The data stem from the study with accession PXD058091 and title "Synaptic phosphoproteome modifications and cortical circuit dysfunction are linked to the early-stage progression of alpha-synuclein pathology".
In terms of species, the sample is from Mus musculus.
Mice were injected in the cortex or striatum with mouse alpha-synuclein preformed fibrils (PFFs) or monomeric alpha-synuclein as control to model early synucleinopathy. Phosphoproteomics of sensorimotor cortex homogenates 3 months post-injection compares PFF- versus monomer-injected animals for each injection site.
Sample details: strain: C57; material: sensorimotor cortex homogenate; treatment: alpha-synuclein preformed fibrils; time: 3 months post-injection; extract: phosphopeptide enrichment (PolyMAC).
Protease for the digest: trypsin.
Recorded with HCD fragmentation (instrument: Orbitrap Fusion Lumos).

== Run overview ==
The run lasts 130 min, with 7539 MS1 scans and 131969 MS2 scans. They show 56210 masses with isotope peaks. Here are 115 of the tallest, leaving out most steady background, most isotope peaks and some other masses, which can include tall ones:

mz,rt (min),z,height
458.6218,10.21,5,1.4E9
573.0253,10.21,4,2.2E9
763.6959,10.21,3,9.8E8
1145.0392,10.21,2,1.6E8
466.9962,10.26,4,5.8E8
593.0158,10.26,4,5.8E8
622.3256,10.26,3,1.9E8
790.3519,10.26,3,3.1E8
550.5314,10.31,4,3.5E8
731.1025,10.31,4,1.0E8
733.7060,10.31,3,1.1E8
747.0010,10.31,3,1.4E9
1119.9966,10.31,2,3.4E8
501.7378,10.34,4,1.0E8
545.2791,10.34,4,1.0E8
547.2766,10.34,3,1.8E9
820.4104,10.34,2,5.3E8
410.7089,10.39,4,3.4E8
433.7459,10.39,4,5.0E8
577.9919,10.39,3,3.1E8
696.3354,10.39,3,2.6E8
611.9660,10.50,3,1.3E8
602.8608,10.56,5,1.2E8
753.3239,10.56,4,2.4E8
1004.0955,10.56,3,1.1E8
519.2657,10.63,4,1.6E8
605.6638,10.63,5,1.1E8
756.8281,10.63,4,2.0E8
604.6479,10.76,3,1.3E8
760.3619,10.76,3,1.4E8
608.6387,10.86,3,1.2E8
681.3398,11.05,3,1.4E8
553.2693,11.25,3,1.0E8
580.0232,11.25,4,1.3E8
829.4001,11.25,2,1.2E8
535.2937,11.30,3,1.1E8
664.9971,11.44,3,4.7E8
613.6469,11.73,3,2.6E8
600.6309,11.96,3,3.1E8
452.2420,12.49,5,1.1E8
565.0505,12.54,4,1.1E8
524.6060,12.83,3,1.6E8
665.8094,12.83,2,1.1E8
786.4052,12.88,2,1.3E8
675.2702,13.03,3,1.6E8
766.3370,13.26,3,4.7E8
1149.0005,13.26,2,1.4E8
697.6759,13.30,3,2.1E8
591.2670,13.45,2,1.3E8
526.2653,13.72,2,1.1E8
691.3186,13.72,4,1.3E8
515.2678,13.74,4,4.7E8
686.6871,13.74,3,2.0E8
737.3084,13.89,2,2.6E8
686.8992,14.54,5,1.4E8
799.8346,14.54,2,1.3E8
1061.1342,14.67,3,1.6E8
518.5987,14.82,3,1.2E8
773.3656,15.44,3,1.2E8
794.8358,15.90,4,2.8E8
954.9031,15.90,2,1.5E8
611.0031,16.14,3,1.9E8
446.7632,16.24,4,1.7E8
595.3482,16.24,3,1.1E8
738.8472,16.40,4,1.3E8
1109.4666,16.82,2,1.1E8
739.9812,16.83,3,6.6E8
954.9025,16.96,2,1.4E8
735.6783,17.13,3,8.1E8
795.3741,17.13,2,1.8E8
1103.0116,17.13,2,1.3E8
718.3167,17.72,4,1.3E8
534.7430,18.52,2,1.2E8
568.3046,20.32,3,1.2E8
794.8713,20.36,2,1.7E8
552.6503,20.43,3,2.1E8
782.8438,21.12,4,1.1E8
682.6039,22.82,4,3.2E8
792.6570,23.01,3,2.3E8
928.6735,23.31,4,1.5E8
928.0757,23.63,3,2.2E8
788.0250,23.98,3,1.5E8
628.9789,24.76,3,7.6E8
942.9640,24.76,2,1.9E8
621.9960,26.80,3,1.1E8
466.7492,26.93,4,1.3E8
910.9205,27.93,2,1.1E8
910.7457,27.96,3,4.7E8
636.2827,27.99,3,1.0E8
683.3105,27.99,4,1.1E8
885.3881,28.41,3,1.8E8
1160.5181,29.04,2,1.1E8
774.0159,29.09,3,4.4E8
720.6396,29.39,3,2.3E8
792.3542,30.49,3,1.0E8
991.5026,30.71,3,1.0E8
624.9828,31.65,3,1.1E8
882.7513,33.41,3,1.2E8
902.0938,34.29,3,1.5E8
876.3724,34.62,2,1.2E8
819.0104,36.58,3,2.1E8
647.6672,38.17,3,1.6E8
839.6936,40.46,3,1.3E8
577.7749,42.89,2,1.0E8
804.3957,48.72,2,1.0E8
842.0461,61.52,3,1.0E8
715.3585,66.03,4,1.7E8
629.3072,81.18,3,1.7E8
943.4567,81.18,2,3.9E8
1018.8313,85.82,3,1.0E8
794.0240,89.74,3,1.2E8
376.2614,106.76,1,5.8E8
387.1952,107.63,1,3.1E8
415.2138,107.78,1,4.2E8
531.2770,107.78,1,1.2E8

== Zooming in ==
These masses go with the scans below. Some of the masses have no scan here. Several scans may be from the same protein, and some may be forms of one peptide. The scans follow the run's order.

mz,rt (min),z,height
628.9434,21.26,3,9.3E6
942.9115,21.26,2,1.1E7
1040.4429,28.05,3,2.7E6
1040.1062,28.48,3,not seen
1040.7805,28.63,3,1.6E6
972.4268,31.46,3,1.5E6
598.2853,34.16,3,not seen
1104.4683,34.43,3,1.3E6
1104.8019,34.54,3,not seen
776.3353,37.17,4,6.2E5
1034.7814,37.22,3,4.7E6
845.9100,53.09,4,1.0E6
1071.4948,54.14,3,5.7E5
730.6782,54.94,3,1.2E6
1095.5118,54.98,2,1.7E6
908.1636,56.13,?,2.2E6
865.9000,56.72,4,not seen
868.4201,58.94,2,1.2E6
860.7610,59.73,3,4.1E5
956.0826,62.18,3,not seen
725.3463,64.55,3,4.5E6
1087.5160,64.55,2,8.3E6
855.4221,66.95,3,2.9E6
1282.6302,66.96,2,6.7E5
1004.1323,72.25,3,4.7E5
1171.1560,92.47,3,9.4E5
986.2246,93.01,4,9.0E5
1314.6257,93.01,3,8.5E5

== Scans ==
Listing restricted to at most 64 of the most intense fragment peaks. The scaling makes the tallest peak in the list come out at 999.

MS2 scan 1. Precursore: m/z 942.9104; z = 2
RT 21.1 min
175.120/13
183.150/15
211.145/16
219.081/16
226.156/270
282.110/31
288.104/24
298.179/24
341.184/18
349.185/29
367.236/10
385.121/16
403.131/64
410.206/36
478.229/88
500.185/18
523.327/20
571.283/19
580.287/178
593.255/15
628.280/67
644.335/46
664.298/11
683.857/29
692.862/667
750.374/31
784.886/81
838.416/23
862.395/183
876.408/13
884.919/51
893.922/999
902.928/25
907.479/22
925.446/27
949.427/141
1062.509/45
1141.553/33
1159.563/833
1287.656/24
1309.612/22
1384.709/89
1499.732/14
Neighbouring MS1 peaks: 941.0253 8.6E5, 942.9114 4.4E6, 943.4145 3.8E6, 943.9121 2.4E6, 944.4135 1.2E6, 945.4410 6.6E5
Peptide call: SMS(ph)DPKPLSPTADESSR (prob. 0.98)
Protein: Protein piccolo (Pclo, Q9QYX7)
Assigned peaks: 893.92 (precursor-98(2+)) | 1159.56 (y11) | 692.86 (y13(2+)) | 226.16 (internal PK) | 862.40 (y8) | 580.29 (y11(2+)) | 949.43 (y9) | 1384.71 (y13) | 478.23 (y4) | 784.89 (y15-98(2+)) | 628.28 (b6-98) | 403.13 (b4-98) | 644.34 (y12(2+)) | 1062.51 (y10) | 1141.55 (y11-18) | 750.37 (y14(2+)) | 683.86 (y13-18(2+)) | 349.19 (y3) | 925.45 (b9-98) | 298.18 (internal PLS) | 288.10 (b3-98) | 1287.66 (y12) | 838.42 (b8-98) | 1309.61 (b13-98) | 523.33 (internal PKPLS) | 571.28 (y11-18(2+)) | 500.19 (b5-98) | 341.18 (internal DPK) | 211.15 (internal PL) | 219.08 (b2) | 593.26 (y5) | 183.15 (internal PL-28) | 1499.73 (y14) | 175.12 (y1) | 664.30 (y6)

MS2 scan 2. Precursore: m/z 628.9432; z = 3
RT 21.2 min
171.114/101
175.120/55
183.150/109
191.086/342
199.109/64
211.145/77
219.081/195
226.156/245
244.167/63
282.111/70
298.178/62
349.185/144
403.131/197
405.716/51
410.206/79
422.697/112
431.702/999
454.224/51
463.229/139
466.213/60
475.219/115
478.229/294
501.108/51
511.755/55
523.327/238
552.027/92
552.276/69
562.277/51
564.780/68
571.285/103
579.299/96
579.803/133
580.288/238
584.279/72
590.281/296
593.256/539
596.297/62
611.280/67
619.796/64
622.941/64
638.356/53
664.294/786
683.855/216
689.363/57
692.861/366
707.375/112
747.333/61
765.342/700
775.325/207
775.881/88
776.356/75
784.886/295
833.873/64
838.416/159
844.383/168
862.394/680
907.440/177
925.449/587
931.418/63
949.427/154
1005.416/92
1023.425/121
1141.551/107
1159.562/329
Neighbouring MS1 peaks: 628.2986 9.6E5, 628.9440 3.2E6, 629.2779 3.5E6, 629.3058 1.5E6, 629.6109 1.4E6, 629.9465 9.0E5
Same neutral mass as scan 1, in a different charge state and at about the same time. Recurring here: scan 1's y4, y5, y6, y8, y9, y11, y11(2+) and y13(2+).
Peptide call: SMS(ph)DPKPLSPTADESSR (prob. 0.99)
Protein: Protein piccolo (Pclo, Q9QYX7)
Assigned peaks: 431.70 (y8(2+)) | 664.29 (y6) | 765.34 (y7) | 862.39 (y8) | 925.45 (b9-98) | 593.26 (y5) | 692.86 (y13(2+)) | 191.09 (a2) | 1159.56 (y11) | 784.89 (y15-98(2+)) | 478.23 (y4) | 226.16 (internal PK) | 523.33 (internal PKPLS) | 580.29 (y11(2+)) | 683.86 (y13-18(2+)) | 403.13 (b4-98) | 219.08 (b2) | 844.38 (y8-18) | 838.42 (b8-98) | 949.43 (y9) | 349.19 (y3) | 463.23 (b9-98(2+)) | 1023.43 (b9) | 475.22 (y9(2+)) | 422.70 (y8-18(2+)) | 183.15 (internal PL-28) | 1141.55 (y11-18) | 571.29 (y11-18(2+)) | 171.11 (internal PT-28) | 1005.42 (b9-18) | 211.15 (internal PL) | 622.94 (precursor-18(3+)) | 199.11 (internal PT) | 833.87 (y15(2+)) | 931.42 (y9-18) | 298.18 (internal PLS) | 747.33 (y7-18) | 466.21 (y9-18(2+)) | 175.12 (y1) | 511.76 (b10-98(2+)) | 501.11 (b4) | 562.28 (b11-98(2+))

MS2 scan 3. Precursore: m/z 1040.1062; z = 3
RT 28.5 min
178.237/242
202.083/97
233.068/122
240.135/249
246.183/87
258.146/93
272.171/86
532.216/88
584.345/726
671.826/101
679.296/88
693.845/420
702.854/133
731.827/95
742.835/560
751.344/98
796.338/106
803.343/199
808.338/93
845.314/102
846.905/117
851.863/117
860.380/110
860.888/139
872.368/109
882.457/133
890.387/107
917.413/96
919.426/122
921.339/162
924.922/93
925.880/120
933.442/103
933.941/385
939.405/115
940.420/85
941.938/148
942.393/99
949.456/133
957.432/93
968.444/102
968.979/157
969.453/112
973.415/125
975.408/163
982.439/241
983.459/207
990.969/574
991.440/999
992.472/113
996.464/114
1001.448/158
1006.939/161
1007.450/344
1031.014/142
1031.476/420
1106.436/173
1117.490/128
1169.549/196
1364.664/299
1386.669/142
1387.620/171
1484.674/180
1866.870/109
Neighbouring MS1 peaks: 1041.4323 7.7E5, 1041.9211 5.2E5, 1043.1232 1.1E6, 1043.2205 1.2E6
Peptide call: GGSLGC(cam)QTETDPDTQSPPYM(ox)GATS(ph)PPKDK (prob. 0.90)
Protein: Protein piccolo (Pclo, Q9QYX7)
Assigned peaks: 991.44 (b10) | 584.35 (y5) | 742.84 (y13(2+)) | 693.85 (y13-98(2+)) | 1007.45 (precursor-98(3+)) | 240.14 (internal GSL-18) | 1484.67 (y13) | 1106.44 (b11) | 1387.62 (y12) | 1006.94 (y18(2+)) | 1386.67 (y13-98) | 882.46 (y9-98) | 973.42 (b10-18) | 872.37 (b9-18) | 890.39 (b9) | 751.34 (y6) | 202.08 (b3) | 258.15 (internal GSL) | 532.22 (b6)

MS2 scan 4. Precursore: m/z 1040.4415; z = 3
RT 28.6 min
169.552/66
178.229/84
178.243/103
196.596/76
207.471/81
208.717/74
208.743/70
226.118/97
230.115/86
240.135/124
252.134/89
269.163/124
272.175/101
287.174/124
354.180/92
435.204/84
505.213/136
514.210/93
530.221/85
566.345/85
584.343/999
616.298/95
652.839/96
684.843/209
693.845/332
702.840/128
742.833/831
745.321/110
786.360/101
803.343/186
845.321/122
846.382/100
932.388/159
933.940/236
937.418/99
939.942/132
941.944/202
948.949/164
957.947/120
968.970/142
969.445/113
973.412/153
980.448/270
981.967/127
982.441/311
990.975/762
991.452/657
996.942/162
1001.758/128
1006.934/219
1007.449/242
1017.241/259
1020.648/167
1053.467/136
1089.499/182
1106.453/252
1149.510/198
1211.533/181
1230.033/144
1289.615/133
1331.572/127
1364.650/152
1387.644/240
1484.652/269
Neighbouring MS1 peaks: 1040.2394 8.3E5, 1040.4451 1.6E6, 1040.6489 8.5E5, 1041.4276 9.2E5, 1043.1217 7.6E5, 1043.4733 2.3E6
Peptide call: GGSLGC(cam)QTETDPDTQSPPYM(ox)GATS(ph)PPKDK isolated at M+1 (prob. 0.80) / GGSLGC(cam)QTETDPDTQSPPYM(ox)GAT(ph)SPPKDK isolated at M+1 (prob. 0.05)
These differ only in where the modification sits.
Protein: Protein piccolo (Pclo, Q9QYX7)
Assigned peaks (first sequence): 584.34 (y5) | 742.83 (y13(2+)) | 693.85 (y13-98(2+)) | 980.45 (y9) | 1484.65 (y13) | 1106.45 (b11) | 1007.45 (precursor-98(3+)) | 1006.93 (y18(2+)) | 973.41 (b10-18) | 1230.03 (y22(2+)) | 505.21 (internal PPYM(ox)) | 1289.62 (y12-98) | 957.95 (y18-98(2+)) | 786.36 (y14(2+)) | 514.21 (b6-18) | 354.18 (b5-18) | 230.12 (internal GAT)

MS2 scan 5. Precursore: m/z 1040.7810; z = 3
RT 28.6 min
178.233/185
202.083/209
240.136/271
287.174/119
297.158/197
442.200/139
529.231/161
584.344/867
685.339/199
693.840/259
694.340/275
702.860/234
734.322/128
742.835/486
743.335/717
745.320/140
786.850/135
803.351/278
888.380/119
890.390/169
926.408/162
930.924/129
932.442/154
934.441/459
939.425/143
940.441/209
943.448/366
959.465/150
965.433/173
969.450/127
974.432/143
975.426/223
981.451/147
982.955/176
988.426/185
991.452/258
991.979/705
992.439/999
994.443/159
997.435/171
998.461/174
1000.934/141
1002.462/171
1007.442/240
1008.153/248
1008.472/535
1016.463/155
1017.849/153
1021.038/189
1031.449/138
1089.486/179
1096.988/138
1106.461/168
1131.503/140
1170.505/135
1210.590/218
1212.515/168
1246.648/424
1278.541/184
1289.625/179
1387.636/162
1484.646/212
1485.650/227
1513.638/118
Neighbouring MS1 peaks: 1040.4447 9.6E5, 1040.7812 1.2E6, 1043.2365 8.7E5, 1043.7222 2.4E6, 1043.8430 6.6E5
Peptide call: GGSLGC(cam)QTETDPDTQSPPYM(ox)GATS(ph)PPKDK isolated at M+2 (prob. 0.50) / GGSLGC(cam)QTETDPDTQSPPYM(ox)GAT(ph)SPPKDK isolated at M+2 (prob. 0.05)
These differ only in where the modification sits.
Protein: Protein piccolo (Pclo, Q9QYX7), if the peptide is right
Assigned peaks (first sequence): 584.34 (y5) | 743.34 (y13(2+) isotope) | 742.84 (y13(2+)) | 694.34 (y13-98(2+) isotope) | 693.84 (y13-98(2+)) | 1007.44 (precursor-98(3+)) | 1485.65 (y13 isotope) | 1484.65 (y13) | 202.08 (b3) | 297.16 (b4-18) | 1289.63 (y12-98) | 890.39 (b9) | 1106.46 (b11) | 529.23 (internal PDTQS) | 1170.51 (y21-18(2+)) | 734.32 (y6-17)

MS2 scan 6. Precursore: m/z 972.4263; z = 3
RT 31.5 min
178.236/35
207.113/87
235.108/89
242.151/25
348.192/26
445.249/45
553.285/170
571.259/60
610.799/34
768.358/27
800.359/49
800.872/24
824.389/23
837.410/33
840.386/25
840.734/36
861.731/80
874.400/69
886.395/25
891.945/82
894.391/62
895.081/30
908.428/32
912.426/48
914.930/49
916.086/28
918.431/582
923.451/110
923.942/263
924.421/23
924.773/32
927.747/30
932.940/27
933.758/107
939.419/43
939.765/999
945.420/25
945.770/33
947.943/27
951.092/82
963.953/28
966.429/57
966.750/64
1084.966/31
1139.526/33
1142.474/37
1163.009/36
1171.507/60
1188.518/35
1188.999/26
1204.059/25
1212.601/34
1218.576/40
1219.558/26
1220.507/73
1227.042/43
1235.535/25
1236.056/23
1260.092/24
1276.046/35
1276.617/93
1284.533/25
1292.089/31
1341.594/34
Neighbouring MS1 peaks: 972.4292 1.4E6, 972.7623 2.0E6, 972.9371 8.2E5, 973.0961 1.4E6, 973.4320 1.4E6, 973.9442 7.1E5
Peptide call: AYLQGVAEDRDYM(ox)S(ph)DSEVSSTRPSR (prob. 0.90)
Protein: Protein piccolo (Pclo, Q9QYX7)
Assigned peaks: 939.77 (precursor-98(3+)) | 553.29 (y10(2+)) | 235.11 (b2) | 207.11 (a2) | 951.09 (precursor-64(3+)) | 1220.51 (y21(2+)) | 966.75 (precursor-17(3+)) | 894.39 (y23(3+)) | 966.43 (precursor-18(3+)) | 800.36 (y14-98(2+)) | 445.25 (y8(2+)) | 1218.58 (b11) | 1142.47 (y19(2+)) | 1188.52 (y21-64(2+)) | 610.80 (y11(2+)) | 1292.09 (y23-98(2+)) | 348.19 (b3) | 242.15 (internal LQ) | 1284.53 (y22(2+))

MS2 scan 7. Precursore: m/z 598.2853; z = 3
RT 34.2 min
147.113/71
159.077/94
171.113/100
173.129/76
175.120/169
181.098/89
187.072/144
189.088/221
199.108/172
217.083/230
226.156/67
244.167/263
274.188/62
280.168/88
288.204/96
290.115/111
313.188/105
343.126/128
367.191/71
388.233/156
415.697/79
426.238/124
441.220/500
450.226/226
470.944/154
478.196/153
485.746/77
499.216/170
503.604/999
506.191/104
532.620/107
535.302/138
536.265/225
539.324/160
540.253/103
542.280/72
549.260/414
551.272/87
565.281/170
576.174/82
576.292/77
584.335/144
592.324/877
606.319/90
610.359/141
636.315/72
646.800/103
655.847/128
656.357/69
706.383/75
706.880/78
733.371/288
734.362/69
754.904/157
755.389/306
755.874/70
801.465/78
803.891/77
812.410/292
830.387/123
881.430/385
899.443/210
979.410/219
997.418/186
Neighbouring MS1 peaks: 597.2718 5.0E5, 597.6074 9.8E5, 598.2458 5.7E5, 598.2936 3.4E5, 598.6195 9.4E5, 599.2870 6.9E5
Peptide call: ADPTVQLAPS(ph)PPKS(ph)PK (prob. 0.99)
Protein: Protein piccolo (Pclo, Q9QYX7)
Assigned peaks: 812.41 (y15-98(2+)) | 733.37 (y6) | 244.17 (y2) | 450.23 (y8-98(2+)) | 536.27 (y14(3+)) | 979.41 (y8-18) | 899.44 (y8-98) | 997.42 (y8) | 499.22 (y8(2+)) | 539.32 (internal PTVQL) | 754.90 (y14-98(2+)) | 187.07 (b2) | 610.36 (internal PTVQLA) | 655.85 (y12-98(2+)) | 426.24 (internal PTVQ) | 313.19 (y3-98) | 646.80 (y11-17(2+)) | 159.08 (a2) | 606.32 (y11-98(2+)) | 706.88 (y13-98(2+) isotope) | 803.89 (y14(2+)) | 485.75 (y9-98(2+)) | 706.38 (y13-98(2+)) | 636.32 (y5) | 542.28 (y10-98(2+)) | 367.19 (y6(2+)) | 147.11 (y1) | 226.16 (y2-18)

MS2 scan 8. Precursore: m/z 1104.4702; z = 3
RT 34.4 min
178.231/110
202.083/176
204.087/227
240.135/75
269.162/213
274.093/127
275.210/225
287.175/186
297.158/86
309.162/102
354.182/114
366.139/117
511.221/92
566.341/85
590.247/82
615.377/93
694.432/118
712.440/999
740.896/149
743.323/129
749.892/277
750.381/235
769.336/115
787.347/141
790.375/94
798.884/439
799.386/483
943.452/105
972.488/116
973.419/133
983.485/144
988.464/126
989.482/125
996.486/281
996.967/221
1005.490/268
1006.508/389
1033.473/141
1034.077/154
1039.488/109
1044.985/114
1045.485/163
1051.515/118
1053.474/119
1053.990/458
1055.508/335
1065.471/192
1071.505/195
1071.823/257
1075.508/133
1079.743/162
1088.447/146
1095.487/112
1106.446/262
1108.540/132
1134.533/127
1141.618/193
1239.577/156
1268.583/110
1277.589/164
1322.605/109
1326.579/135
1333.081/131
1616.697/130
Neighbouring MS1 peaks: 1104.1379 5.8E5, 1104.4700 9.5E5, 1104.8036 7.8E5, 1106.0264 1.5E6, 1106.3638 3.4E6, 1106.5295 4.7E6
Peptide call: GGSLGC(cam)QTETDPDTQS(ph)PPYMGATS(ph)PPKDKK isolated at M+1 (prob. 0.75) / GGSLGC(cam)QTETDPDT(ph)QSPPYMGATS(ph)PPKDKK isolated at M+1 (prob. 0.10)
These differ only in where the modification sits.
Protein: Protein piccolo (Pclo, Q9QYX7)
Assigned peaks (first sequence): 712.44 (y6) | 799.39 (y14(2+) isotope) | 1053.99 (y19-98(2+)) | 798.88 (y14(2+)) | 749.89 (y14-98(2+)) | 1106.45 (b11) | 275.21 (y2) | 1141.62 (y11-98) | 202.08 (b3) | 1239.58 (y11) | 1088.45 (b11-18) | 973.42 (b10-18) | 1108.54 (y10) | 743.32 (b8-18) | 1051.52 (y9) | 694.43 (y6-18) | 354.18 (b5-18) | 790.38 (y14-17(2+)) | 615.38 (y5) | 297.16 (b4-18)

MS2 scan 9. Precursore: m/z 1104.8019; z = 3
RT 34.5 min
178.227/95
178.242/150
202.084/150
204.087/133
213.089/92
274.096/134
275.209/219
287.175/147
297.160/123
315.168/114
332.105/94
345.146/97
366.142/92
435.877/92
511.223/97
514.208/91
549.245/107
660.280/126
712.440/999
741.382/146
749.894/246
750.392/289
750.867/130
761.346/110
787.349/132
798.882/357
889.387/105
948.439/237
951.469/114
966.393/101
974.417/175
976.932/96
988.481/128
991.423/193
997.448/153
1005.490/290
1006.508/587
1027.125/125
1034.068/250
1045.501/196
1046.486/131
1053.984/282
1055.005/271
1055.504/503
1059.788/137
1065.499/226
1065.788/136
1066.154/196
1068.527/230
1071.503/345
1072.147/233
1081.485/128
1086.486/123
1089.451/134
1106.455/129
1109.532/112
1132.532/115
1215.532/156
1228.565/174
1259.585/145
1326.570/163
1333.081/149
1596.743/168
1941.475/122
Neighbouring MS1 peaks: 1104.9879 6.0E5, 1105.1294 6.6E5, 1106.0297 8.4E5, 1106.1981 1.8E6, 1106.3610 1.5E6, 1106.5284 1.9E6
Peptide call: GGSLGC(cam)QTETDPDTQS(ph)PPYMGATS(ph)PPKDKK isolated at M+2 (prob. 0.65) / GGSLGC(cam)QTETDPDT(ph)QSPPYMGATS(ph)PPKDKK isolated at M+2 (prob. 0.05) / GGSLGC(cam)QTETDPDTQS(ph)PPY(ph)MGATSPPKDKK isolated at M+2 (prob. 0.05) / GGSLGC(cam)QTETDPDTQS(ph)PPYMGAT(ph)SPPKDKK isolated at M+2 (prob. 0.05)
These differ only in where the modification sits.
Protein: Protein piccolo (Pclo, Q9QYX7)
Assigned peaks (first sequence): 712.44 (y6) | 798.88 (y14(2+)) | 750.39 (y14-98(2+) isotope) | 1053.98 (y19-98(2+)) | 749.89 (y14-98(2+)) | 275.21 (y2) | 991.42 (b10) | 202.08 (b3) | 287.18 (a4) | 1106.46 (b11) | 660.28 (b7) | 297.16 (b4-18) | 315.17 (b4) | 514.21 (b6-18)

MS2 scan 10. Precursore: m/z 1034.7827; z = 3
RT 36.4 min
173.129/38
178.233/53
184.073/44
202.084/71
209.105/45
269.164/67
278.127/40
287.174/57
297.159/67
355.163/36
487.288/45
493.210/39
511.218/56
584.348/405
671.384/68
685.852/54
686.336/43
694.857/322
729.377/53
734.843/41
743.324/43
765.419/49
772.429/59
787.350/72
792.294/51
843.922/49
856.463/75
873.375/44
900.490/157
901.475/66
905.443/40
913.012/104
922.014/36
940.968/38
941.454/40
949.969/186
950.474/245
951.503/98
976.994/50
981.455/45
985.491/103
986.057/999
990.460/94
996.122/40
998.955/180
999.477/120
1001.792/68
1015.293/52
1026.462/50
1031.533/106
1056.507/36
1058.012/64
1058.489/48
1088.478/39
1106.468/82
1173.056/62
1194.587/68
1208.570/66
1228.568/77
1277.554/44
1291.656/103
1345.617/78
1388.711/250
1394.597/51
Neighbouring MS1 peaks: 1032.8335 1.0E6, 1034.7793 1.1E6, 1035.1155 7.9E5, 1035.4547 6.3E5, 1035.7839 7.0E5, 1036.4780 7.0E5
Compared with scan 3, this peptide measures about 15.97 Da lighter. Recurring here: that scan's b3 and y5. Moved by the same mass, divided by the ion's charge: scan 3's y18(2+) to 998.96.
Peptide call: GGSLGC(cam)QTETDPDTQS(ph)PPYMGATSPPKDK (prob. 0.95)
Protein: Protein piccolo (Pclo, Q9QYX7)
Assigned peaks: 584.35 (y5) | 694.86 (y13(2+)) | 1388.71 (y13) | 950.47 (y18-98(2+) isotope) | 949.97 (y18-98(2+)) | 998.96 (y18(2+)) | 900.49 (y9) | 1031.53 (y10) | 1291.66 (y12) | 1106.47 (b11) | 1345.62 (y25-98(2+)) | 202.08 (b3) | 1194.59 (y11) | 671.38 (y6) | 297.16 (b4-18) | 1058.01 (y20-98(2+)) | 1173.06 (y22-98(2+)) | 772.43 (y7) | 685.85 (y13-18(2+)) | 729.38 (y14-98(2+)) | 1394.60 (y25(2+)) | 843.92 (y16-98(2+)) | 487.29 (y4) | 1277.55 (y23-17(2+)) | 184.07 (b3-18) | 686.34 (y13-17(2+)) | 743.32 (b8-18)

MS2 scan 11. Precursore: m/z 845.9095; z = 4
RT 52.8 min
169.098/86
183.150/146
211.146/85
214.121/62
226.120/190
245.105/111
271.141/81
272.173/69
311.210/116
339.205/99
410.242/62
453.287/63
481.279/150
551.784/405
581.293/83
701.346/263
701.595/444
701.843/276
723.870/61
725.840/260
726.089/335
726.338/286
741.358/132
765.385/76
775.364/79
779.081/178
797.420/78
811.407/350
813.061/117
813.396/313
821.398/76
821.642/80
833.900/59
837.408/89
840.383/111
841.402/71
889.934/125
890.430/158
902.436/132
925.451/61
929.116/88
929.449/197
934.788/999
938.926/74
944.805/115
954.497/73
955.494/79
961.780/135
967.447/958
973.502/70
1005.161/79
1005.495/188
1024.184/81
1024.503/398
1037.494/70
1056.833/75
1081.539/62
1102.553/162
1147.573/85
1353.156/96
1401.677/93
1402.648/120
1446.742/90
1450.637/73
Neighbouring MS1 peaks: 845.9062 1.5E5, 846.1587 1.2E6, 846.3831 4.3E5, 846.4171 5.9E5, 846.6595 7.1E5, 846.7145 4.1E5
Peptide call: AAAGPLPPISADTRDQFGSS(ph)HSLPEVQQHMR (prob. 0.15) / AAAGPLPPISADTRDQFGS(ph)SHSLPEVQQHMR (prob. 0.15) / AAAGPLPPISADTRDQFGSSHS(ph)LPEVQQHMR (prob. 0.15) / AAAGPLPPIS(ph)ADTRDQFGSSHSLPEVQQHMR (prob. 0.10)
These differ only in where the modification sits.
Protein: Protein piccolo (Pclo, Q9QYX7), if the peptide is right
Assigned peaks (first sequence): 967.45 (y25(3+)) | 1024.50 (y8) | 226.12 (internal AGP) | 481.28 (b6) | 339.21 (internal AGPL) | 1353.16 (y24-98(2+)) | 1401.68 (y25-98(2+)) | 581.29 (internal PPISAD) | 271.14 (b4) | 841.40 (precursor-18(4+)) | 1037.49 (y27(3+)) | 453.29 (a6) | 214.12 (b3) | 925.45 (y16-98(2+))

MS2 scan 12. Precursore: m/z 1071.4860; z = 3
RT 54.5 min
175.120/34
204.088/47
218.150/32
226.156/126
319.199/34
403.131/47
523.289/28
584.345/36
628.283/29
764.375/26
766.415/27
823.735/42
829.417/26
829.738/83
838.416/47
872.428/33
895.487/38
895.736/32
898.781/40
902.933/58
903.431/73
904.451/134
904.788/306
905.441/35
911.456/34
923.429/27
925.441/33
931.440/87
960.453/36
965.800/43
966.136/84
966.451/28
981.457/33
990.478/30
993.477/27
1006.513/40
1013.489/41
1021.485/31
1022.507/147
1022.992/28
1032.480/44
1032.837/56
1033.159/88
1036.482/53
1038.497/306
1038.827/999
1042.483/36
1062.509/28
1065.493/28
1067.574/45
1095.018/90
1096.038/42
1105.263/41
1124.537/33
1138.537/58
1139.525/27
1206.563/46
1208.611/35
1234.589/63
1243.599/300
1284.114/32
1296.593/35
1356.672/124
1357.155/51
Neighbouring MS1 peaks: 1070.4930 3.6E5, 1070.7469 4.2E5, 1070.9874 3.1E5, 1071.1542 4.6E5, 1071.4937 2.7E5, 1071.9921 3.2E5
Peptide call: S(ph)MSDPKPLSPTADESSRAPFQYSEGFTAK isolated at M+1 (prob. 0.65) / SMS(ph)DPKPLSPTADESSRAPFQYSEGFTAK isolated at M+1 (prob. 0.25)
These differ only in where the modification sits.
Protein: Protein piccolo (Pclo, Q9QYX7)
Assigned peaks (first sequence): 1038.83 (precursor-98(3+) isotope) | 1038.50 (precursor-98(3+)) | 1243.60 (y23(2+)) | 1022.51 (b10-98) | 1095.02 (y20(2+)) | 903.43 (y16(2+) isotope) | 1234.59 (y23-18(2+)) | 902.93 (y16(2+)) | 1138.54 (y21(2+)) | 403.13 (b4-98) | 838.42 (y15(2+)) | 960.45 (y17(2+)) | 1042.48 (b20-98(2+)) | 319.20 (y3) | 925.44 (b9-98) | 218.15 (y2) | 628.28 (b6-98) | 523.29 (y5) | 1065.49 (precursor-17(3+)) | 829.42 (y15-18(2+))

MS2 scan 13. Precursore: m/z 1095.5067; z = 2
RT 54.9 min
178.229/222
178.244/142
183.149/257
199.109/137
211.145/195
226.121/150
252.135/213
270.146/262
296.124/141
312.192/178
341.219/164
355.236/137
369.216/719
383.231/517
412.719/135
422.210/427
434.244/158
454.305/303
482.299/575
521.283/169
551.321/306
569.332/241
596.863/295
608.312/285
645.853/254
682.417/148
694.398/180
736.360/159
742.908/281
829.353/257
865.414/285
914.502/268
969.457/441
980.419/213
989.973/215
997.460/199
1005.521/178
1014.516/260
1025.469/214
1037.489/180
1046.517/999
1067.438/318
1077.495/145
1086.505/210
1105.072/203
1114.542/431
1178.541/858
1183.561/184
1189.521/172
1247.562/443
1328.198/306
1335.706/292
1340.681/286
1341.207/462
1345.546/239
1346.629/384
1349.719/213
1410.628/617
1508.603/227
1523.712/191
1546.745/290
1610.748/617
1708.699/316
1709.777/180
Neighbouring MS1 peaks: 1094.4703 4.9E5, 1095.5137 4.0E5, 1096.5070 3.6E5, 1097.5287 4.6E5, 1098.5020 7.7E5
Peptide call: LPTAVSLYS(ph)PTDEQSVM(ox)QK (prob. 0.90)
Protein: Protein piccolo (Pclo, Q9QYX7)
Assigned peaks: 1046.52 (precursor-98(2+)) | 1178.54 (y10) | 369.22 (internal PTAV) | 1410.63 (y12-98) | 1610.75 (y14-98) | 482.30 (b5) | 383.23 (b4) | 1247.56 (y11-98) | 1114.54 (y10-64) | 422.21 (y3) | 1708.70 (y14) | 551.32 (b6-18) | 454.31 (a5) | 608.31 (y5) | 865.41 (y7) | 914.50 (b9-98) | 270.15 (internal PTA) | 183.15 (a2) | 569.33 (b6) | 1345.55 (y11) | 1508.60 (y12) | 989.97 (y18-98(2+)) | 252.14 (internal PTA-18) | 1086.51 (precursor-18(2+)) | 211.15 (b2) | 1523.71 (y13-98) | 312.19 (b3) | 521.28 (y4) | 736.36 (y6) | 682.42 (b7) | 199.11 (internal PT) | 355.24 (a4)

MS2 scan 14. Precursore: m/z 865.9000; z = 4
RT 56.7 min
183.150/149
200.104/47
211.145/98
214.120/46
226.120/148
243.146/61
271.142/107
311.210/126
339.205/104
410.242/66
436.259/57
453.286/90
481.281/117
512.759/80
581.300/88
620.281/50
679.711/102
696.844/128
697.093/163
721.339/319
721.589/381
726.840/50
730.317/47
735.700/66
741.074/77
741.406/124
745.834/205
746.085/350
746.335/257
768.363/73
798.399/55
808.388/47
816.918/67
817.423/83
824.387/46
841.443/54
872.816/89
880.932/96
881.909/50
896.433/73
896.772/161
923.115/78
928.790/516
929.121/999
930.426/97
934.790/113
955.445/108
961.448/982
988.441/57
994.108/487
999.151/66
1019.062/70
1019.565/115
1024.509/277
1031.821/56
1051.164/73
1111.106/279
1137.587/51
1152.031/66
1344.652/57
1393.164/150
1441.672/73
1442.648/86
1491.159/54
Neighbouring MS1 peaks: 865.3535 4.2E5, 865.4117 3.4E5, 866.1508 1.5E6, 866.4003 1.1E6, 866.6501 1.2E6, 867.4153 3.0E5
Peptide call: AAAGPLPPIS(ph)ADTRDQFGSSHS(ph)LPEVQQHMR (prob. 0.10) / AAAGPLPPISADTRDQFGS(ph)S(ph)HSLPEVQQHMR (prob. 0.10) / AAAGPLPPISADTRDQFGS(ph)SHS(ph)LPEVQQHMR (prob. 0.10) / AAAGPLPPIS(ph)ADTRDQFGS(ph)SHSLPEVQQHMR (prob. 0.05)
These differ only in where the modification sits.
Protein: Protein piccolo (Pclo, Q9QYX7), if the peptide is right
Assigned peaks (first sequence): 994.11 (y25(3+)) | 1024.51 (y8) | 481.28 (b6) | 271.14 (b4) | 453.29 (a6) | 512.76 (y8(2+)) | 1441.67 (y25-98(2+)) | 243.15 (a4) | 1137.59 (y9) | 214.12 (b3)

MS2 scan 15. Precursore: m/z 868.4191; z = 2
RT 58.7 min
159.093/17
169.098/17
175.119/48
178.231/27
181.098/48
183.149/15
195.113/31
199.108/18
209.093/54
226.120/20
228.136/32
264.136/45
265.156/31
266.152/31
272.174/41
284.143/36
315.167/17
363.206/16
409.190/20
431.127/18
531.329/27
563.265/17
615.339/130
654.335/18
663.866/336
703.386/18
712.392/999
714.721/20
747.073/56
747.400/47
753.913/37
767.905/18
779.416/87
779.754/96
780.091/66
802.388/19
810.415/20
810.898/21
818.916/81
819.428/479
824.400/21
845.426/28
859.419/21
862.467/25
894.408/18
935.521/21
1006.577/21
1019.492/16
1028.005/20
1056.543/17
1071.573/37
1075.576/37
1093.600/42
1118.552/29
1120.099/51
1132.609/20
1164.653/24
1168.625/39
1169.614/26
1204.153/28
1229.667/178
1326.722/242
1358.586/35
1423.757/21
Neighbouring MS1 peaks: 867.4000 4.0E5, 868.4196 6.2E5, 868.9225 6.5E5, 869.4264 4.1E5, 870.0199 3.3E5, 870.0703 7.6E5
Peptide call: MT(ph)PPPGPQYGVGSVLR (prob. 0.99)
Protein: Protein piccolo (Pclo, Q9QYX7)
Assigned peaks: 712.39 (y14(2+)) | 819.43 (precursor-98(2+)) | 663.87 (y13(2+)) | 1326.72 (y13) | 1229.67 (y12) | 615.34 (y12(2+)) | 175.12 (y1) | 1075.58 (y10) | 753.91 (y15-98(2+)) | 195.11 (internal PP) | 531.33 (y5) | 859.42 (precursor-18(2+)) | 1423.76 (y14) | 226.12 (internal PQ) | 1132.61 (y11) | 409.19 (b4-98) | 703.39 (y14-18(2+)) | 563.27 (b6-98)

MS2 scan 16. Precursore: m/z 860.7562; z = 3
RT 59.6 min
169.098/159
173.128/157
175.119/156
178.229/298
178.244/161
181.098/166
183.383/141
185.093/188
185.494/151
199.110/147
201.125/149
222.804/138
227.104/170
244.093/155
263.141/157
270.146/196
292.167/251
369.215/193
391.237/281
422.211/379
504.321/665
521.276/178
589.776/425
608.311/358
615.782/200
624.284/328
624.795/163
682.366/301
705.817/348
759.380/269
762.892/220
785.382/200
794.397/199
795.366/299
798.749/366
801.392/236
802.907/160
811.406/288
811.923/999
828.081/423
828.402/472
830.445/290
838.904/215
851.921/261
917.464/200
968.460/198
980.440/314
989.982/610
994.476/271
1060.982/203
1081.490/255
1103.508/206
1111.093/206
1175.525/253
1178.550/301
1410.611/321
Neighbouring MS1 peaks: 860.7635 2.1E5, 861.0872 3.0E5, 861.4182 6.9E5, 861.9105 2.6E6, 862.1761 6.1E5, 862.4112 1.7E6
Relative to scan 13, the neutral mass is about 390.25 Da heavier. The peaks in common include scan 13's y3, y4, y5 and y10.
Peptide call: VYKLPTAVSLYS(ph)PTDEQSVM(ox)QK (prob. 0.85) / VYKLPTAVS(ph)LYSPTDEQSVM(ox)QK (prob. 0.10)
These differ only in where the modification sits.
Protein: Protein piccolo (Pclo, Q9QYX7)
Assigned peaks (first sequence): 504.32 (b4) | 989.98 (y18-98(2+)) | 589.78 (y10(2+)) | 422.21 (y3) | 608.31 (y5) | 705.82 (y12-98(2+)) | 624.28 (y11-98(2+)) | 980.44 (y8) | 1178.55 (y10) | 391.24 (b3) | 1081.49 (y9) | 270.15 (internal PTA) | 369.22 (internal PTAV) | 521.28 (y4) | 263.14 (b2)

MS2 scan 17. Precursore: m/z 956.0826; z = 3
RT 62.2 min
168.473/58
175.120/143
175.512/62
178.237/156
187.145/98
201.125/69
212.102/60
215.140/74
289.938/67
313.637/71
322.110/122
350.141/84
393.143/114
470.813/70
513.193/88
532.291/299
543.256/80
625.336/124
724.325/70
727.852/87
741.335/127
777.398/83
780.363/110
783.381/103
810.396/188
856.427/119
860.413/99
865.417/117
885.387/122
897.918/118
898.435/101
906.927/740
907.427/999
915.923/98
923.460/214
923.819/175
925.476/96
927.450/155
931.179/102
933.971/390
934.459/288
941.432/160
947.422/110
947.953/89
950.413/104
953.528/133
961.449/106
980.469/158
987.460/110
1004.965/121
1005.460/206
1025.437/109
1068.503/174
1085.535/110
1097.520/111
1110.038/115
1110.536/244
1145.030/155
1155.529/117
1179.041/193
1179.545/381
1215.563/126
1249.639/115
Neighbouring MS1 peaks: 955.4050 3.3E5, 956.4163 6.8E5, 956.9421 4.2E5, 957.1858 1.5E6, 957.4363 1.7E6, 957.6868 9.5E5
Peptide call: SSM(ox)ASS(ph)PISSISADSFYADIDHHTSR isolated at M+1 (prob. 0.65) / SSM(ox)AS(ph)SPISSISADSFYADIDHHTSR isolated at M+1 (prob. 0.15)
These differ only in where the modification sits.
Protein: Protein piccolo (Pclo, Q9QYX7)
Assigned peaks (first sequence): 1110.54 (y20(2+) isotope) | 1005.46 (y18(2+) isotope) | 980.47 (y8) | 175.12 (y1) | 322.11 (b3) | 1004.97 (y18(2+)) | 865.42 (y7) | 1110.04 (y20(2+)) | 393.14 (b4) | 961.45 (y17(2+))

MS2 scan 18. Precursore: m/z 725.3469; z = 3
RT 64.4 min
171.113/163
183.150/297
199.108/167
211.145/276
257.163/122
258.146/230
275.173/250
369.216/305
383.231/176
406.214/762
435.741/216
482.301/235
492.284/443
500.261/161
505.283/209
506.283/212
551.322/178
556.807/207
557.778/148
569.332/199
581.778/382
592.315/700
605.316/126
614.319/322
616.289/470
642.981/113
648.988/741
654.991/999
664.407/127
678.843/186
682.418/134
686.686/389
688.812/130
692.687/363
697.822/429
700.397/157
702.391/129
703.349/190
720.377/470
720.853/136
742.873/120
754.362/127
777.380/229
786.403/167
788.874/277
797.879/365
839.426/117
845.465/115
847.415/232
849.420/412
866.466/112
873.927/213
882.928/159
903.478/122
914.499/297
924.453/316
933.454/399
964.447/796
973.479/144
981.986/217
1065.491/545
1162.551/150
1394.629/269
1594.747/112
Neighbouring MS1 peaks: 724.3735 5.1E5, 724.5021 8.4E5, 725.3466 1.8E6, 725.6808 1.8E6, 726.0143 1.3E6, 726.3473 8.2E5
Relative to scan 13, this peptide measures about 15.98 Da lighter. The peaks in common include scan 13's b2, b4, b5, b6 and b7. Moved by the same mass: that scan's y6 to 720.38, y7 to 849.42, y10 to 1162.55.
Peptide call: LPTAVSLYS(ph)PTDEQSVMQK (prob. 0.99)
Protein: Protein piccolo (Pclo, Q9QYX7)
Assigned peaks: 964.45 (y8) | 406.21 (y3) | 592.32 (y5) | 1065.49 (y9) | 720.38 (y6) | 616.29 (y11-98(2+)) | 697.82 (y12-98(2+)) | 849.42 (y7) | 933.45 (y17-98(2+)) | 581.78 (y10(2+)) | 797.88 (y14-98(2+)) | 692.69 (precursor-98(3+)) | 369.22 (internal PTAV) | 183.15 (a2) | 914.50 (b9-98) | 211.15 (b2) | 1394.63 (y12-98) | 275.17 (y2) | 482.30 (b5) | 847.42 (y15-98(2+)) | 258.15 (y2-17) | 981.99 (y18-98(2+)) | 505.28 (y4) | 569.33 (b6) | 703.35 (y6-17) | 551.32 (b6-18) | 383.23 (b4) | 199.11 (internal PT) | 171.11 (internal AV) | 882.93 (y16-98(2+)) | 1162.55 (y10) | 682.42 (b7) | 664.41 (b7-18) | 754.36 (y13-98(2+)) | 257.16 (y2-18) | 1594.75 (y14-98)

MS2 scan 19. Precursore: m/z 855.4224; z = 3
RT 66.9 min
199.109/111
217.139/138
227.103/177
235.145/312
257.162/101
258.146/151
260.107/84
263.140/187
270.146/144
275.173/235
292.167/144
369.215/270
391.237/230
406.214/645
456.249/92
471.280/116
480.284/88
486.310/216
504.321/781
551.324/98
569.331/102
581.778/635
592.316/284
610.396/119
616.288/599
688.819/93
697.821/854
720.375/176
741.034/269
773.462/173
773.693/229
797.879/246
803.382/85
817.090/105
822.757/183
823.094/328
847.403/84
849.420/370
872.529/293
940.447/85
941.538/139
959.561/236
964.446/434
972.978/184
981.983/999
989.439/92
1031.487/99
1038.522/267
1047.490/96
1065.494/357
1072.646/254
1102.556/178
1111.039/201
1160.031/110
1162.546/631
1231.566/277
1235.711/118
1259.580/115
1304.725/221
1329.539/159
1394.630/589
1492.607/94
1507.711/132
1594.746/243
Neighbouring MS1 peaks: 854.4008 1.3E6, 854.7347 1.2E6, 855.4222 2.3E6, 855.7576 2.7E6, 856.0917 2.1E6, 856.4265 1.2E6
Relative to scan 16, the neutral mass is about 16.00 Da lighter. Recurring here: that scan's b2, b3 and b4. Moved by the same mass: scan 16's y3 to 406.21, y5 to 592.32, y8 to 964.45, y9 to 1065.49, y10 to 1162.55.
Peptide call: VYKLPTAVSLYS(ph)PTDEQSVMQK (prob. 0.99)
Protein: Protein piccolo (Pclo, Q9QYX7)
Assigned peaks: 981.98 (y18-98(2+)) | 697.82 (y12-98(2+)) | 504.32 (b4) | 406.21 (y3) | 581.78 (y10(2+)) | 1162.55 (y10) | 616.29 (y11-98(2+)) | 1394.63 (y12-98) | 964.45 (y8) | 849.42 (y7) | 1065.49 (y9) | 823.09 (precursor-98(3+) isotope) | 235.15 (a2) | 872.53 (b8) | 592.32 (y5) | 1231.57 (y11-98) | 369.22 (internal PTAV) | 1038.52 (y19-98(2+)) | 1072.65 (b10) | 797.88 (y14-98(2+)) | 1594.75 (y14-98) | 959.56 (b9) | 275.17 (y2) | 391.24 (b3) | 1304.73 (b12-98) | 486.31 (b4-18) | 263.14 (b2) | 822.76 (precursor-98(3+)) | 720.38 (y6) | 773.46 (b7) | 1329.54 (y11) | 258.15 (y2-17) | 292.17 (internal YK) | 270.15 (internal PTA) | 1507.71 (y13-98) | 1235.71 (b11) | 471.28 (b9-18(2+)) | 199.11 (internal PT) | 569.33 (internal PTAVSL) | 257.16 (y2-18) | 1047.49 (y9-18) | 1492.61 (y12) | 456.25 (internal PTAVS) | 480.28 (b9(2+)) | 260.11 (internal MQ)

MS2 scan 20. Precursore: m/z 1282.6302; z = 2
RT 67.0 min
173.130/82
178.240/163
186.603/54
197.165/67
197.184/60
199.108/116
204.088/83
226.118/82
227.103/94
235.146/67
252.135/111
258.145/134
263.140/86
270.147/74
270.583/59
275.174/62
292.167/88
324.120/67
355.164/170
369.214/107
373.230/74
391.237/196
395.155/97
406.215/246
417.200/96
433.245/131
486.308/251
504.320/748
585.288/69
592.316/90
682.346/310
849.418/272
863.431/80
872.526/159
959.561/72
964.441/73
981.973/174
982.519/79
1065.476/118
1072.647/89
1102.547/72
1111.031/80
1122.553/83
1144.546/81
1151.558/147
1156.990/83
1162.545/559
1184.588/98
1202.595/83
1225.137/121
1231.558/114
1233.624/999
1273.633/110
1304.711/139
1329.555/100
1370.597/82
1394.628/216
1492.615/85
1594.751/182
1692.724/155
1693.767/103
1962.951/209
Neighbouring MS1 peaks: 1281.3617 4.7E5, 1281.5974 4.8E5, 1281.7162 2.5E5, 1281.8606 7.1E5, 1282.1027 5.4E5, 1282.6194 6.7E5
Same neutral mass as scan 19, at another charge and at about the same time. The peaks in common include that scan's y2, y3, y5, y7, y8, y10, y11 and y12.
Peptide call: VYKLPTAVSLYS(ph)PTDEQSVMQK (prob. 0.99)
Protein: Protein piccolo (Pclo, Q9QYX7)
Assigned peaks: 1233.62 (precursor-98(2+)) | 504.32 (b4) | 1162.55 (y10) | 849.42 (y7) | 486.31 (b4-18) | 406.22 (y3) | 1394.63 (y12-98) | 1962.95 (y18-98) | 391.24 (b3) | 1594.75 (y14-98) | 981.97 (y18-98(2+)) | 872.53 (b8) | 1692.72 (y14) | 1151.56 (y20(2+)) | 1304.71 (b12-98) | 258.15 (y2-17) | 199.11 (internal PT) | 1231.56 (y11-98) | 252.14 (internal PTA-18) | 1273.63 (precursor-18(2+)) | 369.21 (internal PTAV) | 1329.56 (y11) | 592.32 (y5) | 1072.65 (b10) | 292.17 (internal YK) | 263.14 (b2) | 1492.62 (y12) | 1144.55 (y10-18) | 270.15 (internal PTA) | 373.23 (b3-18) | 964.44 (y8) | 959.56 (b9) | 235.15 (a2) | 275.17 (y2)

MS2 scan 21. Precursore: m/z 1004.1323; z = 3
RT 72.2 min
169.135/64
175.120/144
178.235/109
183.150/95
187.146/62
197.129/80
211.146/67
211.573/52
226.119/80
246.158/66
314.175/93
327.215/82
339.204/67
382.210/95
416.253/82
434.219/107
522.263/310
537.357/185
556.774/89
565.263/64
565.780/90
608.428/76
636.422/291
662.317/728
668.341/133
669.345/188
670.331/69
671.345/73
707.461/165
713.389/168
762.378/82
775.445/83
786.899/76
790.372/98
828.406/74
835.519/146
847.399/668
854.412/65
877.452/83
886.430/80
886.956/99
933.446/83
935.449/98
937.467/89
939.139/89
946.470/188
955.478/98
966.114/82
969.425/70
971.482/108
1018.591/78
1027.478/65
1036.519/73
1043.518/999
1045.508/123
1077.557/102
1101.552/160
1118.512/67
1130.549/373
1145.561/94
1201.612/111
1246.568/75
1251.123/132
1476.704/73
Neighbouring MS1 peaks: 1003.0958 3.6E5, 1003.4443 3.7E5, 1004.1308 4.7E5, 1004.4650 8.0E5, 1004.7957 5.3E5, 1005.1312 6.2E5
Peptide call: GRIPIVAQNS(ph)EEES(ph)PLSPVGQPMGMAR (prob. 0.95)
Protein: Protein piccolo (Pclo, Q9QYX7)
Assigned peaks: 1043.52 (y10) | 662.32 (y6) | 847.40 (y8) | 1130.55 (y11) | 522.26 (y10(2+)) | 636.42 (b6) | 946.47 (y9) | 537.36 (b5) | 707.46 (b7) | 835.52 (b8) | 175.12 (y1) | 434.22 (y4) | 790.37 (y7) | 935.45 (b17-98(2+)) | 183.15 (internal IP-28) | 382.21 (internal PVGQ) | 565.78 (y11(2+)) | 556.77 (y11-18(2+)) | 327.22 (b3) | 197.13 (internal PV) | 226.12 (internal QP) | 1018.59 (b10-98) | 608.43 (a6) | 211.15 (internal IP) | 246.16 (y2) | 169.14 (internal PV-28) | 565.26 (y5)

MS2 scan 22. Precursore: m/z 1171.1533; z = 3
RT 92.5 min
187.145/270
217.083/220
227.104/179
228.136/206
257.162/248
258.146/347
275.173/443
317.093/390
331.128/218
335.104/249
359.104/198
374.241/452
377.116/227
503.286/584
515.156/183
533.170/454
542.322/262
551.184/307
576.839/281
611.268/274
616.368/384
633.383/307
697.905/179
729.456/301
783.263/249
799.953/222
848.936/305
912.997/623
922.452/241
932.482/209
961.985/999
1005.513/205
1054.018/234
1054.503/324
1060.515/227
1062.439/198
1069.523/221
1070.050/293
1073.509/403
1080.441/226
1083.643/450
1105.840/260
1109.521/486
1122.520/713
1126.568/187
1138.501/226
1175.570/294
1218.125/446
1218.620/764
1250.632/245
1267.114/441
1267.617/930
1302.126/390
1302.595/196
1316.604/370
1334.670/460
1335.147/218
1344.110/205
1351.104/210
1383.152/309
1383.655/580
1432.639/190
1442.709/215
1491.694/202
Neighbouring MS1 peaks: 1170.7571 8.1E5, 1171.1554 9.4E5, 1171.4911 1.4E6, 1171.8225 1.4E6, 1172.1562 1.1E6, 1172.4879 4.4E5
Peptide call: SSC(cam)SEYS(ph)PSIES(ph)DPEGFEIS(ph)PEKIIEVQK (prob. 0.60) / SSC(cam)SEYS(ph)PS(ph)IESDPEGFEIS(ph)PEKIIEVQK (prob. 0.35)
These differ only in where the modification sits.
Protein: Protein piccolo (Pclo, Q9QYX7)
Assigned peaks (first sequence): 961.99 (y16(2+)) | 1267.62 (y22-98(2+) isotope) | 913.00 (y16-98(2+)) | 503.29 (y4) | 533.17 (b5-18) | 374.24 (y3) | 1083.64 (y9) | 275.17 (y2) | 1267.11 (y22-98(2+)) | 317.09 (b3-18) | 616.37 (y5) | 258.15 (y2-17) | 633.38 (y11-98(2+)) | 551.18 (b5) | 848.94 (y14(2+)) | 729.46 (y6) | 576.84 (y10-98(2+)) | 542.32 (y9(2+)) | 335.10 (b3) | 783.26 (b7-98) | 257.16 (y2-18) | 1250.63 (y10) | 1054.02 (y18-98(2+)) | 377.12 (internal C(cam)SE) | 1080.44 (b10-98) | 1138.50 (precursor-98(3+)) | 799.95 (y14-98(2+)) | 217.08 (internal SE) | 228.14 (internal VQ) | 359.10 (internal C(cam)SE-18) | 515.16 (internal YS(ph)PS) | 227.10 (internal PE) | 697.91 (y12-98(2+))

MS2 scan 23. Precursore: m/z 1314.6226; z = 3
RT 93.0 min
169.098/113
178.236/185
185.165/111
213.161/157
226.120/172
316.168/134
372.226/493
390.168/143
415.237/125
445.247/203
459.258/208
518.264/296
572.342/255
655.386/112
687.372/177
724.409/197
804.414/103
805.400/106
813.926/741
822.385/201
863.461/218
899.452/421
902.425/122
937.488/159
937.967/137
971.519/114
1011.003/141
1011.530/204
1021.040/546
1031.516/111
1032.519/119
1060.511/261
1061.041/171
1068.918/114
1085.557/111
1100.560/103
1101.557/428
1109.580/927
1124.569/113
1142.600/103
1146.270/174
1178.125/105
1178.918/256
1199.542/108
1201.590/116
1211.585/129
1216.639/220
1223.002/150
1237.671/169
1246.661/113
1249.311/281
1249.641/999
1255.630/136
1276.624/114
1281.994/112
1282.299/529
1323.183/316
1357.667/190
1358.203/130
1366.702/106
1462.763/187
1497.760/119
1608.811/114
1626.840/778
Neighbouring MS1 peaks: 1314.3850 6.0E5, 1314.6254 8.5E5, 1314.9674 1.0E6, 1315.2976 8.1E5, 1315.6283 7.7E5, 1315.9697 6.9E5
Peptide call: VLYS(ph)PIS(ph)PLS(ph)PGHALEPAFVPYEKPLPDDISPQK (prob. 0.99)
Protein: Protein piccolo (Pclo, Q9QYX7)
Assigned peaks: 1109.58 (y10) | 1626.84 (y14) | 813.93 (y14(2+)) | 1021.04 (y18(2+)) | 372.23 (y3) | 899.45 (y8) | 1323.18 (y24(2+)) | 518.26 (internal PYEK) | 572.34 (y5) | 863.46 (y15(2+)) | 459.26 (y4) | 445.25 (b4-98) | 822.39 (b7-98) | 1462.76 (y27-98(2+)) | 687.37 (y6) | 226.12 (internal PQ) | 1237.67 (y11) | 213.16 (b2) | 390.17 (internal PYE) | 316.17 (internal PAF) | 415.24 (internal PAFV) | 902.43 (b16-98(2+)) | 1032.52 (b9-98) | 1608.81 (y14-18) | 169.10 (internal PA) | 655.39 (b6-98) | 1085.56 (y19(2+)) | 185.17 (a2) | 805.40 (y14-17(2+))

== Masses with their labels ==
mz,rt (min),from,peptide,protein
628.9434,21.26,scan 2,SMS(ph)DPKPLSPTADESSR,Pclo
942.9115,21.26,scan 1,SMS(ph)DPKPLSPTADESSR,Pclo
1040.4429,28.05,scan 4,GGSLGC(cam)QTETDPDTQSPPYM(ox)GATS(ph)PPKDK isolated at M+1 (site uncertain),Pclo
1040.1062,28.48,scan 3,GGSLGC(cam)QTETDPDTQSPPYM(ox)GATS(ph)PPKDK,Pclo
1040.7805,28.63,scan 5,GGSLGC(cam)QTETDPDTQSPPYM(ox)GATS(ph)PPKDK isolated at M+2 (uncertain),"Pclo, if the peptide is right"
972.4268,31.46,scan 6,AYLQGVAEDRDYM(ox)S(ph)DSEVSSTRPSR,Pclo
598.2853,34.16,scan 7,ADPTVQLAPS(ph)PPKS(ph)PK,Pclo
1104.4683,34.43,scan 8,GGSLGC(cam)QTETDPDTQS(ph)PPYMGATS(ph)PPKDKK isolated at M+1 (site uncertain),Pclo
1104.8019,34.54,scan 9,GGSLGC(cam)QTETDPDTQS(ph)PPYMGATS(ph)PPKDKK isolated at M+2 (site uncertain),Pclo
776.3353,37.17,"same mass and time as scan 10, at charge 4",GGSLGC(cam)QTETDPDTQS(ph)PPYMGATSPPKDK,Pclo
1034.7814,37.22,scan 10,GGSLGC(cam)QTETDPDTQS(ph)PPYMGATSPPKDK,Pclo
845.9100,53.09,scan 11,AAAGPLPPISADTRDQFGSS(ph)HSLPEVQQHMR (only a guess),"Pclo, if the peptide is right"
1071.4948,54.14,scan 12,S(ph)MSDPKPLSPTADESSRAPFQYSEGFTAK isolated at M+1 (site uncertain),Pclo
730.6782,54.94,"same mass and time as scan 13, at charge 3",LPTAVSLYS(ph)PTDEQSVM(ox)QK,Pclo
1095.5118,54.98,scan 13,LPTAVSLYS(ph)PTDEQSVM(ox)QK,Pclo
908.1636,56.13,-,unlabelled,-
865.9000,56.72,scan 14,AAAGPLPPIS(ph)ADTRDQFGSSHS(ph)LPEVQQHMR (only a guess),"Pclo, if the peptide is right"
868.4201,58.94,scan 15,MT(ph)PPPGPQYGVGSVLR,Pclo
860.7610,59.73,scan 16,VYKLPTAVSLYS(ph)PTDEQSVM(ox)QK (site uncertain),Pclo
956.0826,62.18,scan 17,SSM(ox)ASS(ph)PISSISADSFYADIDHHTSR isolated at M+1 (site uncertain),Pclo
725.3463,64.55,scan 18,LPTAVSLYS(ph)PTDEQSVMQK,Pclo
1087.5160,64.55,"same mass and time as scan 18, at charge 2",LPTAVSLYS(ph)PTDEQSVMQK,Pclo
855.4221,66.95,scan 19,VYKLPTAVSLYS(ph)PTDEQSVMQK,Pclo
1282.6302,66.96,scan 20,VYKLPTAVSLYS(ph)PTDEQSVMQK,Pclo
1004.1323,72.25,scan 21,GRIPIVAQNS(ph)EEES(ph)PLSPVGQPMGMAR,Pclo
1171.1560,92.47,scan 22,SSC(cam)SEYS(ph)PSIES(ph)DPEGFEIS(ph)PEKIIEVQK (site uncertain),Pclo
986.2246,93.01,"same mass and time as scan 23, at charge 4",VLYS(ph)PIS(ph)PLS(ph)PGHALEPAFVPYEKPLPDDISPQK,Pclo
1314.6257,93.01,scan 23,VLYS(ph)PIS(ph)PLS(ph)PGHALEPAFVPYEKPLPDDISPQK,Pclo

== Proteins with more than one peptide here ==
- Scans 1, 2, 3, 4, 6, 7, 8, 9, 10, 12, 13, 15, 16, 17, 18, 19, 20, 21, 22 and 23: 13 peptides of Protein piccolo (Pclo, Q9QYX7). These scans cover residues 1789-1839, 2997-3012, 3491-3520, 3536-3585, 3608-3636, 3750-3774, 3947-3972 and 4277-4303 of its 5068 residues. Scans 5, 11 and 14 may belong here too.